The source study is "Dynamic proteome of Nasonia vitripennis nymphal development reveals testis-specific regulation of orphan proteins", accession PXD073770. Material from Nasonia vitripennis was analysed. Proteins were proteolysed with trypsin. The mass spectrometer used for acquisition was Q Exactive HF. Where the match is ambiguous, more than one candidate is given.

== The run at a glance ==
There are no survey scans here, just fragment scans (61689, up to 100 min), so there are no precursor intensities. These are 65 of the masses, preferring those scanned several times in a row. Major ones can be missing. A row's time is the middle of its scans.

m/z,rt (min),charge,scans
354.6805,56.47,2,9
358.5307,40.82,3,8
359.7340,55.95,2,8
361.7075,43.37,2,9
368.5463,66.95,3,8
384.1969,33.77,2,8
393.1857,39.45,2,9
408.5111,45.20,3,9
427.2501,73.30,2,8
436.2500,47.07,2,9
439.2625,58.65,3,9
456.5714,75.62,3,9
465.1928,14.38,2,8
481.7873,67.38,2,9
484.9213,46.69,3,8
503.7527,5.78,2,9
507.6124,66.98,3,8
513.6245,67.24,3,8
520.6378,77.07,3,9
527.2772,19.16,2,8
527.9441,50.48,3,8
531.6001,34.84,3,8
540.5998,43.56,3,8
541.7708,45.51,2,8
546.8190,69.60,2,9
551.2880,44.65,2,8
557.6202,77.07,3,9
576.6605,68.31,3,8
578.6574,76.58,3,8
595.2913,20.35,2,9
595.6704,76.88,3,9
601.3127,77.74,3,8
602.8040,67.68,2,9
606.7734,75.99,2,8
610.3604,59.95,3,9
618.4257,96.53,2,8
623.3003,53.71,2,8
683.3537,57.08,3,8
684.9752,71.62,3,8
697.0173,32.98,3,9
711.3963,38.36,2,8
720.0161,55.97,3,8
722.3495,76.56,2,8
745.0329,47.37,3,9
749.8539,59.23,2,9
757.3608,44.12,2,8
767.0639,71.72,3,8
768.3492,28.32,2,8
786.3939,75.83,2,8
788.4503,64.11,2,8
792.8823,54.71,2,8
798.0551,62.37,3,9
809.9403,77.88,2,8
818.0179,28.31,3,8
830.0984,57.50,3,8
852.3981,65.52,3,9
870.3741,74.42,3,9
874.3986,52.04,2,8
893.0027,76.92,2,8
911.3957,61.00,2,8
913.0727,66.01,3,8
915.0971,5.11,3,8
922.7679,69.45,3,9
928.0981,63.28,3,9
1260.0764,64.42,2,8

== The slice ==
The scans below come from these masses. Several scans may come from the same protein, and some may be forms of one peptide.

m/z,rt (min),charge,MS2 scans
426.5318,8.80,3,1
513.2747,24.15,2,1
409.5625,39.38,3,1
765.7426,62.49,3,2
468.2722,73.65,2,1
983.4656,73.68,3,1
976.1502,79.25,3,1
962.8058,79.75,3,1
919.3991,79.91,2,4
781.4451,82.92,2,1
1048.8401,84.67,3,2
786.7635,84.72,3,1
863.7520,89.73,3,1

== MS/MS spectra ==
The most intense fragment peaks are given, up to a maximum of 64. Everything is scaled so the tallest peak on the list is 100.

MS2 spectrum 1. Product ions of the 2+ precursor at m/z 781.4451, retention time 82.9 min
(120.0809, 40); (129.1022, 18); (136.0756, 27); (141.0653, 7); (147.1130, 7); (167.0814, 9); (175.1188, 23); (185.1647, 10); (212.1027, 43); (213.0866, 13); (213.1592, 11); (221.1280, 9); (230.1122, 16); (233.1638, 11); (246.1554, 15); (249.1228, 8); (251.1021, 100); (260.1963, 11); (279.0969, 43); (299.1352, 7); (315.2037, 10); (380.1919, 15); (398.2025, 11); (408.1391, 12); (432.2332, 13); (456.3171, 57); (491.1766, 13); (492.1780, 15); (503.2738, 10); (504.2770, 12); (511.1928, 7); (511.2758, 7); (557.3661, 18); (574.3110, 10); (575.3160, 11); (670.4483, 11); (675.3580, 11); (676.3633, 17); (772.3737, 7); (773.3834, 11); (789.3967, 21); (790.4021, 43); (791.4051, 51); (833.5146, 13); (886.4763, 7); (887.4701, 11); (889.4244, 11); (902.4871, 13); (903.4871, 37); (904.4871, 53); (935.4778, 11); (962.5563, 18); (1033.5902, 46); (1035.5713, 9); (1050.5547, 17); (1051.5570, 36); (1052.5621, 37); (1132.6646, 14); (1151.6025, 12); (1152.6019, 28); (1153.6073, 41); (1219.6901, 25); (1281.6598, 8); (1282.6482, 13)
Peaks accounted for: 147.11 [y1], 260.20 [y2], 456.32 [y4], 557.37 [y5], 670.45 [y6], 833.51 [y7], 962.56 [y8], 1033.59 [y9], 1132.66 [y10], 1219.69 [y11], 230.11 [b3], 129.10 [y1-H2O], 141.07 [b2-H2O], 212.10 [b3-H2O], 136.08 [Y immonium]
Peptide call: GTALSVAEYLTPVLK
Confidence: 0.99

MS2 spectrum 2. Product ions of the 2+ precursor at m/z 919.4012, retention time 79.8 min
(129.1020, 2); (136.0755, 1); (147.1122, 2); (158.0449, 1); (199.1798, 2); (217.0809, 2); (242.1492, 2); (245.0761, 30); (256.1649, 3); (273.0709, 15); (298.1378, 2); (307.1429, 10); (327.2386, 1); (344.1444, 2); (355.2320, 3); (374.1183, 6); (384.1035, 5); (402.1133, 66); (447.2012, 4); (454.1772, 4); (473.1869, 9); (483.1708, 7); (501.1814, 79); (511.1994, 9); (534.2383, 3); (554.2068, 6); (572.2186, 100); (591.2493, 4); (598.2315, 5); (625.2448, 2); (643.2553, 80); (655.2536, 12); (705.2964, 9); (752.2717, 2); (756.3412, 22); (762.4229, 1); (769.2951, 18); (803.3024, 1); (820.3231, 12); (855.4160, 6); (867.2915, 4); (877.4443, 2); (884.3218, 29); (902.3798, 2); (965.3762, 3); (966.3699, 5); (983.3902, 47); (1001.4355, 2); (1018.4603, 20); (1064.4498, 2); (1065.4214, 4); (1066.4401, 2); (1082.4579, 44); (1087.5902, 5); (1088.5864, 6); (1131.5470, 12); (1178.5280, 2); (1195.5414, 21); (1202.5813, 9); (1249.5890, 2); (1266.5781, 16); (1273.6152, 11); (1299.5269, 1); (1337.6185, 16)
Peaks accounted for: no ion series assigned
Peptide call: no reliable match

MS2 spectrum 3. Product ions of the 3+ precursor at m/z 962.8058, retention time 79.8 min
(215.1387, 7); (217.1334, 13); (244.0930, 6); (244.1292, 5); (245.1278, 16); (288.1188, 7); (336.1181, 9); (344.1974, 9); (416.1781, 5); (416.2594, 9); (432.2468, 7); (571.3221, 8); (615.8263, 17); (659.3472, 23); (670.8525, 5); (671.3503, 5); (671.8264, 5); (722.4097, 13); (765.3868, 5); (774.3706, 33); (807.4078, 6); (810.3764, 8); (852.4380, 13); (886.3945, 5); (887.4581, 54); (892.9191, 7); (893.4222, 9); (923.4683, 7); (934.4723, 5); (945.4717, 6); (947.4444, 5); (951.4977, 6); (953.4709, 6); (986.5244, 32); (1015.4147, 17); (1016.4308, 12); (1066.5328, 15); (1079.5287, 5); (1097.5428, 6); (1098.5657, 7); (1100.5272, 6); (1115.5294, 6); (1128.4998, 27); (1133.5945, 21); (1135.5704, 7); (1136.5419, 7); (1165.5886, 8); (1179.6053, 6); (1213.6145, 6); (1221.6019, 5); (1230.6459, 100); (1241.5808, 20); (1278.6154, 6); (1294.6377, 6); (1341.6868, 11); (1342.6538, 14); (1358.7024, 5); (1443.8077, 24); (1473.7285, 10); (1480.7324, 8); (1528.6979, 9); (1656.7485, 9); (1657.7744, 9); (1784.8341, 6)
Peaks accounted for: 416.26 [y4], 659.35 [y6], 774.37 [y7], 887.46 [y8], 986.52 [y9], 1133.59 [y10], 1230.65 [y11], 615.83 [y11++], 1358.70 [y12], 1473.73 [y13], 336.12 [b3], 1015.41 [b8], 1128.50 [b9], 1241.58 [b10], 671.83 [b11++], 1528.70 [b13], 1656.75 [b14], 1213.61 [y11-NH3], 1341.69 [y12-NH3], 670.85 [y12-H2O++], 671.35 [y12-NH3++], 215.14 [int(LT)], 217.13 [int(PF-CO)], 244.09 [int(DQ)], 245.13 [int(PF)], 288.12 [int(TAD)], 344.20 [int(PFV)], 416.18 [int(TADQ)]
Peptide call: YGDVC(cam)KYEILTADQPFVIDNEGAIR
Confidence: 0.99

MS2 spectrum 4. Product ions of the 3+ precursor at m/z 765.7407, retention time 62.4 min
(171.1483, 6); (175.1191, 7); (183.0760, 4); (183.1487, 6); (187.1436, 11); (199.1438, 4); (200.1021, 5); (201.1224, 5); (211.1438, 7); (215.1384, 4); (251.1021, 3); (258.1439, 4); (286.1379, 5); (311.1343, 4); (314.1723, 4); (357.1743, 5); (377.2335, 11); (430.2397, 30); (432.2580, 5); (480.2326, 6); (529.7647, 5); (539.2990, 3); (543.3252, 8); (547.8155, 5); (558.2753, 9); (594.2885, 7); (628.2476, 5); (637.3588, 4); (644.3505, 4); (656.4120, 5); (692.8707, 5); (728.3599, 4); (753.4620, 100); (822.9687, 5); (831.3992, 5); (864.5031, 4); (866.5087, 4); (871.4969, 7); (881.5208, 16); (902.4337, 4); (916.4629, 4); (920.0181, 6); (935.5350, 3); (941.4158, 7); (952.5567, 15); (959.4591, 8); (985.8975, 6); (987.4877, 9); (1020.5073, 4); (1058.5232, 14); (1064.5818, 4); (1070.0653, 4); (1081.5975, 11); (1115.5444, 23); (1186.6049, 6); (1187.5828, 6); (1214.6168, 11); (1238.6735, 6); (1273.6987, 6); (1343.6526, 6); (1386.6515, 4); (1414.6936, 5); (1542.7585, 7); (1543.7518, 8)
Peaks accounted for: 175.12 [y1], 430.24 [y4], 543.33 [y5], 656.41 [y6], 753.46 [y7], 377.23 [y7++], 881.52 [y8], 952.56 [y9], 1081.60 [y10], 1070.07 [y20++], 539.30 [b5], 916.46 [b8], 987.49 [b9], 1058.52 [b10], 529.76 [b10++], 1115.54 [b11], 558.28 [b11++], 1214.62 [b12], 1343.65 [b13], 1414.69 [b14], 1542.76 [b15], 864.50 [y8-NH3], 432.26 [y8-H2O++], 935.54 [y9-NH3], 1064.58 [y10-NH3], 183.15 [int(PL-CO)], 200.10 [int(AQ)], 211.14 [int(PL)], 286.14 [int(GVE)], 357.17 [int(AGVE)], 1543.75 [b15 isotope]
Peptide call: GVPERVDYAAGVEAQPLLPSAR
Confidence: 0.99

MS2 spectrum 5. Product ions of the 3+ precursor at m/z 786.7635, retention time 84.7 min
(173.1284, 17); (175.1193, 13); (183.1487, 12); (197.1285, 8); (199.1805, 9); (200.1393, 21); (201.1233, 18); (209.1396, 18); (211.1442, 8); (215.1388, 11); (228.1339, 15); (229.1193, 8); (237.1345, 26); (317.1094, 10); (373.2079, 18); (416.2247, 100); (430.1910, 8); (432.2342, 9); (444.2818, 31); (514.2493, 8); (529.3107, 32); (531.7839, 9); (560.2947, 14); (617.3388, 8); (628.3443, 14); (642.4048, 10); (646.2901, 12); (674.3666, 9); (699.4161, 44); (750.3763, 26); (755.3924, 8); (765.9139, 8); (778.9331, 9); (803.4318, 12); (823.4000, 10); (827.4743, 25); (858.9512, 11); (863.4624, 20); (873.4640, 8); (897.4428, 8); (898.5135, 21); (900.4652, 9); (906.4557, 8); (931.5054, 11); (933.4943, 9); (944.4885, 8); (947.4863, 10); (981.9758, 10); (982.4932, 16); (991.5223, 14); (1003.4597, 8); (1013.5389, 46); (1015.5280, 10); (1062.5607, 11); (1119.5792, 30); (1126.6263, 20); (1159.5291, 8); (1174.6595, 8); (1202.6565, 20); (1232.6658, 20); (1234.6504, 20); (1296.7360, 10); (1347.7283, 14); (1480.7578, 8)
Peaks accounted for: 175.12 [y1], 416.22 [y4], 529.31 [y5], 699.42 [y7], 827.47 [y8], 898.51 [y9], 1013.54 [y10], 1126.63 [y11], 1296.74 [y13], 237.13 [b2], 750.38 [b7], 863.46 [b8], 432.23 [b8++], 991.52 [b9], 1062.56 [b10], 531.78 [b10++], 1119.58 [b11], 560.29 [b11++], 1232.67 [b12], 858.95 [b17++], 617.34 [b6-H2O], 209.14 [a2], 173.13 [int(SI-CO)], 183.15 [int(LP-CO)], 197.13 [int(VP)], 201.12 [int(SI)], 211.14 [int(LP)], 215.14 [int(IT)], 229.12 [int(DI)], 514.25 [int(PSITD)]
Peptide call: HVPSITDIQAGLLDAQGLLPGSR
Confidence: 0.99

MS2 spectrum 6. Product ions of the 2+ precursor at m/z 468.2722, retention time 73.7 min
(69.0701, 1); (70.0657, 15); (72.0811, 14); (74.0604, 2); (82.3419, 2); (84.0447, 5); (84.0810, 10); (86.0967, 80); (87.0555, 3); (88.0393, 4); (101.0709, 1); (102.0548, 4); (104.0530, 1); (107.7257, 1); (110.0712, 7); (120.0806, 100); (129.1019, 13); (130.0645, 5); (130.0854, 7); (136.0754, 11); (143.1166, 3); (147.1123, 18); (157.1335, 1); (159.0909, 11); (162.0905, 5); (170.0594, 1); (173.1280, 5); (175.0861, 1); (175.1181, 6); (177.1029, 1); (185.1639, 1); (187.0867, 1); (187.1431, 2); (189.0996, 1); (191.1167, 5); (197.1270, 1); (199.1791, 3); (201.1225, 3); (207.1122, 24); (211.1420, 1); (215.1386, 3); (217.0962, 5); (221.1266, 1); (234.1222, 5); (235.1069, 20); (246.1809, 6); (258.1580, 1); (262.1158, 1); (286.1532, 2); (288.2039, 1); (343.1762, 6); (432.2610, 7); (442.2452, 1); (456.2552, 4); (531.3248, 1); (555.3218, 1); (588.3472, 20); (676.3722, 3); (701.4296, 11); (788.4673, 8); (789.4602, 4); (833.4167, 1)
Peaks accounted for: 147.11 [y1], 246.18 [y2], 432.26 [y3], 531.32 [y4], 588.35 [y5], 701.43 [y6], 788.47 [y7], 235.11 [b2], 129.10 [y1-H2O], 130.09 [y1-NH3], 217.10 [b2-H2O], 207.11 [a2], 173.13 [int(SI-CO)], 201.12 [int(SI)], 258.16 [int(VW-CO)], 286.15 [int(VW)], 343.18 [int(GVW)], 442.25 [int(GVWV)], 72.08 [V immonium], 84.08 [K-NH3 immonium], 86.10 [L/I immonium], 120.08 [F immonium], 159.09 [W immonium]
Peptide call: FSIGVWVK
Confidence: 0.99

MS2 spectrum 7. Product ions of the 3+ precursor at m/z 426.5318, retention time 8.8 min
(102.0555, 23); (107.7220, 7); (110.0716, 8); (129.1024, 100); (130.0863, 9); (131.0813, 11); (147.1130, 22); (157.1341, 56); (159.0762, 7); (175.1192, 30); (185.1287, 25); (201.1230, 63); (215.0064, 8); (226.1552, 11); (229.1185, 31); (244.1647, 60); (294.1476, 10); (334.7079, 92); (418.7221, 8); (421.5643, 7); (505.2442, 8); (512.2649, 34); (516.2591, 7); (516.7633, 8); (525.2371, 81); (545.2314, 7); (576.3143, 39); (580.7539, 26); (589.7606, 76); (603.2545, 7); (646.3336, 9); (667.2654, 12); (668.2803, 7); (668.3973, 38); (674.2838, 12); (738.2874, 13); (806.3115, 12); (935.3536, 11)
Peaks accounted for: 147.11 [y1], 244.16 [y2], 505.24 [y4], 525.24 [y9++], 589.76 [y10++], 229.12 [b2], 129.10 [y1-H2O], 130.09 [y1-NH3], 226.16 [y2-H2O], 580.75 [y10-H2O++], 201.12 [a2], 102.06 [E immonium]
Peptide call: VEASDRDC(cam)TPK
Confidence: 0.99

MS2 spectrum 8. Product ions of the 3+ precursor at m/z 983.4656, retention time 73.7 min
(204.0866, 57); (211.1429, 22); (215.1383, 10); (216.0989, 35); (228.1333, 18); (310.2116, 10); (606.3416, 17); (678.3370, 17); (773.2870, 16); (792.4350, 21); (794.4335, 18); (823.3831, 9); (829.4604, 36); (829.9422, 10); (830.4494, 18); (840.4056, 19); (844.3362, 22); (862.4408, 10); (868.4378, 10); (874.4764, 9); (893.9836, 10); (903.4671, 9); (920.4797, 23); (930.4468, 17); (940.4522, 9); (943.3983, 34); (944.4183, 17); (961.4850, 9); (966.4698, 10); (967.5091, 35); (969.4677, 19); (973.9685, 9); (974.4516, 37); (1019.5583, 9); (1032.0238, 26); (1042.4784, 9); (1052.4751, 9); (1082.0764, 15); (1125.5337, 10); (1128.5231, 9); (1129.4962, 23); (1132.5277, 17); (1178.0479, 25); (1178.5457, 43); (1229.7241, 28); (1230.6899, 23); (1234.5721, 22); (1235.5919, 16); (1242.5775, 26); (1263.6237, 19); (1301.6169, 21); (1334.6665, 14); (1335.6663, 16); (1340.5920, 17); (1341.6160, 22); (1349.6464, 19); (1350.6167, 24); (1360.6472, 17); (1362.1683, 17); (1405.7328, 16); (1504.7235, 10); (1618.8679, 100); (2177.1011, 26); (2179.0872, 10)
Peaks accounted for: 773.29 [y6], 844.34 [y7], 943.40 [y8], 1042.48 [y9], 1129.50 [y10], 1242.58 [y11], 678.34 [y12++], 1301.62 [y22++], 216.10 [b2], 944.42 [b8-H2O]
Peptide call: NTEPLDYEKSHNYILSVVAYDC(cam)GMK selected as M+2
Confidence: 0.90

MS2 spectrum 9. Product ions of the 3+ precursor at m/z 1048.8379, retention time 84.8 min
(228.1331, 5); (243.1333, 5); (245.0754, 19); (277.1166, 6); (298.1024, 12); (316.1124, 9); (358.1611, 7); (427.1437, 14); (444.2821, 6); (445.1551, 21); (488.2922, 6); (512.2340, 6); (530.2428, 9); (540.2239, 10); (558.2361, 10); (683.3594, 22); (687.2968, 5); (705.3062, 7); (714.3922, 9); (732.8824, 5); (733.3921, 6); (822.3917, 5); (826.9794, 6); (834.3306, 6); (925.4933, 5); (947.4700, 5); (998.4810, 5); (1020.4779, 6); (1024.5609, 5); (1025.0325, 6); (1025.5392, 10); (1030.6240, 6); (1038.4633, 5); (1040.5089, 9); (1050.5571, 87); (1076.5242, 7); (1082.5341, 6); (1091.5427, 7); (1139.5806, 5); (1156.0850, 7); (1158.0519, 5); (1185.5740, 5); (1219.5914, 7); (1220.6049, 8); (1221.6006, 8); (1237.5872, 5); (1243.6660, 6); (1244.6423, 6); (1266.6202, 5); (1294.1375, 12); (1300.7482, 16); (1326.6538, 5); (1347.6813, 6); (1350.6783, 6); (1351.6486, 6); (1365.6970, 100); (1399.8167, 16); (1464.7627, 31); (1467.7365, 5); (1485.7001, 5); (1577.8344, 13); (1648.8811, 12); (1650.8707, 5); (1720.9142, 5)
Peaks accounted for: 925.49 [y8], 1024.56 [y9], 1365.70 [y12], 683.36 [y12++], 1464.76 [y13], 732.88 [y13++], 1577.83 [y14], 1648.88 [y15], 1025.03 [y20++], 1082.53 [y21++], 1156.09 [y22++], 1220.60 [y23++], 1294.14 [y24++], 1350.68 [y25++], 316.11 [b3], 445.16 [b4], 558.24 [b5], 705.31 [b6], 1347.68 [y12-H2O], 298.10 [b3-H2O], 427.14 [b4-H2O], 540.22 [b5-H2O], 687.30 [b6-H2O], 530.24 [a5], 243.13 [int(EI)], 245.08 [int(DE)], 277.12 [int(FE)], 358.16 [int(DEI)], 1025.54 [y20++ isotope]
Peptide call: EADEIFEFDGANSAAIVPEDVLEHSLAQK
Confidence: 0.90

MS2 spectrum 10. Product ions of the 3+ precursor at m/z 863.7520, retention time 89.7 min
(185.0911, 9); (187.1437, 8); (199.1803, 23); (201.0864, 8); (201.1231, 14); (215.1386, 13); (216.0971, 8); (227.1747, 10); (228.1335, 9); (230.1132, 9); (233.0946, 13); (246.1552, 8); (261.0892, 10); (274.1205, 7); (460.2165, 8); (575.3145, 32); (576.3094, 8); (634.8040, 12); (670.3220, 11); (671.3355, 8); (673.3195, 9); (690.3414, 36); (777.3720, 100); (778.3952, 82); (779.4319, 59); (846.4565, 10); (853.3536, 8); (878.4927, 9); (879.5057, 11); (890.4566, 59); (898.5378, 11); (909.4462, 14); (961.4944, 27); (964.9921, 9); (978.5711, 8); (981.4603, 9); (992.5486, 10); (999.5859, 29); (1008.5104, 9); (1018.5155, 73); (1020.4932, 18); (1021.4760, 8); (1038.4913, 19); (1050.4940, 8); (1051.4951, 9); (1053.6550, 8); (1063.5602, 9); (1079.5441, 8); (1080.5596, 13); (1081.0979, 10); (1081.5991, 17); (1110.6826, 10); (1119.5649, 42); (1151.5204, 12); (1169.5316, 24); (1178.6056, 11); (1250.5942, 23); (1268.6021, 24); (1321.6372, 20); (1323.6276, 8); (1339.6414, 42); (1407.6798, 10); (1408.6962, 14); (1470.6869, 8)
Peaks accounted for: 246.16 [y2], 575.31 [y5], 690.34 [y6], 777.37 [y7], 890.46 [y8], 961.49 [y9], 1018.52 [y10], 1119.56 [y11], 1250.59 [y12], 1321.64 [y13], 261.09 [b2], 673.32 [b6], 909.45 [b8], 1038.49 [b9], 1169.53 [b10], 1268.60 [b11], 634.80 [b11++], 1339.64 [b12], 670.32 [b12++], 1470.69 [b13], 1151.52 [b10-H2O], 233.09 [a2], 201.09 [int(AE)], 201.12 [int(LS)], 230.11 [int(TGA)]
Peptide call: EMAEVIVHEMVAMTGALSDSELAR
Confidence: 0.98

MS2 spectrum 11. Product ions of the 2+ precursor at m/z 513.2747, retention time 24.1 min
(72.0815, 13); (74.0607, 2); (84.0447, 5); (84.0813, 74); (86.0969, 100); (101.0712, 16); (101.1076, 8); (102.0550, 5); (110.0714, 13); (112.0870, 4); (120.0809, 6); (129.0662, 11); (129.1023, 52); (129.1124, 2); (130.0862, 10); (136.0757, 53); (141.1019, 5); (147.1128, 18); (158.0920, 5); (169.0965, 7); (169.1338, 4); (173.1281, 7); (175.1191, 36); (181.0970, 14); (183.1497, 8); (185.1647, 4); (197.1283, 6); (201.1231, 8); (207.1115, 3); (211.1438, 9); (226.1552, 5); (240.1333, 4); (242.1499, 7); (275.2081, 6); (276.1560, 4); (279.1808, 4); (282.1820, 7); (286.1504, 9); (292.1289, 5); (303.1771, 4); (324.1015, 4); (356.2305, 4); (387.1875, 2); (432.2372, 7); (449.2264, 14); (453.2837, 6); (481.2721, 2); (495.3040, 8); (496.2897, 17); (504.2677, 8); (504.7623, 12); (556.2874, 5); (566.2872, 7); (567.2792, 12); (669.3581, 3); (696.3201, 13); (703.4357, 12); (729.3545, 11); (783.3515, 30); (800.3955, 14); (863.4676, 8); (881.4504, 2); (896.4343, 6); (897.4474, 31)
Peaks accounted for: 175.12 [y1], 566.29 [y4], 729.35 [y5], 800.40 [y6], 897.45 [y7], 449.23 [y7++], 226.16 [b2], 158.09 [y1-NH3], 279.18 [b3-H2O], 101.11 [a1], 504.27 [precursor-H2O++], 504.76 [precursor-NH3++], 84.08 [K-NH3 immonium], 86.10 [L/I immonium], 112.09 [R-NH3 immonium], 129.11 [R immonium], 136.08 [Y immonium]
Peptide call: KPAYYLDR
Confidence: 0.99
Further peaks fit a co-eluting peptide: GALSEYQEK (2+), giving 129.07 [b2], 147.11 [y1], 242.15 [b3], 276.16 [y2], 567.28 [y4], 696.32 [y5], 783.35 [y6], 896.43 [y7]

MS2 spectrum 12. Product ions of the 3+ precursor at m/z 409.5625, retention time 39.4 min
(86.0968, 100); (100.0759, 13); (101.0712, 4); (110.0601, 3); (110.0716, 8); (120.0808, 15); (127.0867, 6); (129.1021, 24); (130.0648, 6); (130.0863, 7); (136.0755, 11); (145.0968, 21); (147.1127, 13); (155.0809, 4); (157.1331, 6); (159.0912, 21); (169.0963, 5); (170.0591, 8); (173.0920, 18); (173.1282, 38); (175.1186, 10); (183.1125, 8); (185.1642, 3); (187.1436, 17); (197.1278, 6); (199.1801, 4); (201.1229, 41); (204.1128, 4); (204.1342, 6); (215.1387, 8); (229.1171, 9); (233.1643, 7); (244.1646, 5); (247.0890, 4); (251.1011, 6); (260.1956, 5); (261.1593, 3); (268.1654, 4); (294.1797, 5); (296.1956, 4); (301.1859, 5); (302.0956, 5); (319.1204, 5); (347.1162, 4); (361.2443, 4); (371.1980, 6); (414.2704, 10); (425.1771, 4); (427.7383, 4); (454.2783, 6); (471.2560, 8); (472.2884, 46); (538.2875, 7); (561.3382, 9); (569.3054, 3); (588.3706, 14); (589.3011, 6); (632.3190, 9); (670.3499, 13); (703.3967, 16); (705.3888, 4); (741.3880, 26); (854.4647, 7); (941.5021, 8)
Peaks accounted for: 147.11 [y1], 204.13 [y2], 454.28 [y4], 569.31 [y5], 670.35 [y6], 741.39 [y7], 371.20 [y7++], 854.46 [y8], 427.74 [y8++], 941.50 [y9], 471.26 [y9++], 173.09 [b2], 129.10 [y1-H2O], 130.09 [y1-NH3], 155.08 [b2-H2O], 268.17 [b3-H2O], 145.10 [a2], 425.18 [int(ATDH)], 86.10 [L/I immonium], 110.07 [H immonium]
Peptide call: ATLSLATDHIGK
Confidence: 0.99

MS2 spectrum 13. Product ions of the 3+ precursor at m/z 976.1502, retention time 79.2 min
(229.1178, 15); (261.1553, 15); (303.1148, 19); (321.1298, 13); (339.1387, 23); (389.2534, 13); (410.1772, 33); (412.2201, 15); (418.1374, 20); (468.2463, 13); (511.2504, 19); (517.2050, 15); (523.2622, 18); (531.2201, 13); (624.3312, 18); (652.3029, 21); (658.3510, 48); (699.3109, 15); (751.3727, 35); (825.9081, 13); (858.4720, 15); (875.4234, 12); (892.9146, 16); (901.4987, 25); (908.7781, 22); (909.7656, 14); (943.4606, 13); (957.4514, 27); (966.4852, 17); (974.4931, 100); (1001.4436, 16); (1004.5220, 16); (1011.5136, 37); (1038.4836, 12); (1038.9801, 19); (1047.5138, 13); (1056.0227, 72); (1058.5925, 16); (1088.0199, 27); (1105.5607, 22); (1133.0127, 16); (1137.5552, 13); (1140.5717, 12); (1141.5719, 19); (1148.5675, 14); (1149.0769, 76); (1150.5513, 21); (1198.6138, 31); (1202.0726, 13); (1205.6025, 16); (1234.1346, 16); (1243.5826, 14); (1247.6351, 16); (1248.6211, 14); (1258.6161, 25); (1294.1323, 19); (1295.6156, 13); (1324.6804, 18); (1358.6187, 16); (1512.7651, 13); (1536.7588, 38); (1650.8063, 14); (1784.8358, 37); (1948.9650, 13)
Peaks accounted for: 389.25 [y3], 658.35 [y6], 858.47 [y8], 1058.59 [y10], 1324.68 [y12], 1536.76 [y14], 1650.81 [y15], 825.91 [y15++], 974.49 [y18++], 1056.02 [y19++], 1105.56 [y20++], 1149.08 [y21++], 1198.61 [y22++], 1234.13 [y23++], 229.12 [b2], 531.22 [b5], 1047.51 [y19-NH3++], 1140.57 [y21-NH3++], 699.31 [b7-H2O], 1258.62 [b12-H2O], 303.11 [int(AC(cam)A)], 412.22 [int(PSLN)], 418.14 [int(DAC(cam)A)]
Peptide call: LDAC(cam)AVSVYPSLNPDHESLSLPGDTLR
Confidence: 0.99

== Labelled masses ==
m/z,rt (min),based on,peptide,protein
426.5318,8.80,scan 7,VEASDRDC(cam)TPK,Cadherin domain-containing protein (A0A7M7IVW8)
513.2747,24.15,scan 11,KPAYYLDR,Cadherin domain-containing protein (A0A7M7IVW8)
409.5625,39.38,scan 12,ATLSLATDHIGK,Cadherin domain-containing protein (A0A7M7IVW8)
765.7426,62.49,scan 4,GVPERVDYAAGVEAQPLLPSAR,Cadherin domain-containing protein (A0A7M7IVW8)
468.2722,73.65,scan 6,FSIGVWVK,Cadherin domain-containing protein (A0A7M7IVW8)
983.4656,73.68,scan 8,NTEPLDYEKSHNYILSVVAYDC(cam)GMK selected as M+2,Cadherin domain-containing protein (A0A7M7IVW8)
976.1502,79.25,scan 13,LDAC(cam)AVSVYPSLNPDHESLSLPGDTLR,Cadherin domain-containing protein (A0A7M7IVW8)
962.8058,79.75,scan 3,YGDVC(cam)KYEILTADQPFVIDNEGAIR,Cadherin domain-containing protein (A0A7M7IVW8)
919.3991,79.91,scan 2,no label,-
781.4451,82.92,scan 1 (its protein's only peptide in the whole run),GTALSVAEYLTPVLK,Ubiquitin-like-conjugating enzyme ATG3 (A0A7M7G2C7) (rests on one peptide)
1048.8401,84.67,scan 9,EADEIFEFDGANSAAIVPEDVLEHSLAQK,Cadherin domain-containing protein (A0A7M7IVW8)
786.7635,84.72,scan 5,HVPSITDIQAGLLDAQGLLPGSR,Mitochondrial-processing peptidase subunit alpha (A0A7M6W5R0)
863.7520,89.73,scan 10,EMAEVIVHEMVAMTGALSDSELAR,Mitochondrial-processing peptidase subunit alpha (A0A7M6W5R0)

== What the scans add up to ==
- Scans 3, 4, 6, 7, 8, 9, 11, 12 and 13: 9 peptides of Cadherin domain-containing protein (100118623, A0A7M7IVW8). These scans cover residues 160-220, 241-262, 277-288, 334-370, 660-686 and 724-731 of its 942 residues.
- Scans 5 and 10: 2 peptides of Mitochondrial-processing peptidase subunit alpha (100120518, A0A7M6W5R0). These scans cover residues 417-440 and 513-535 of its 542 residues.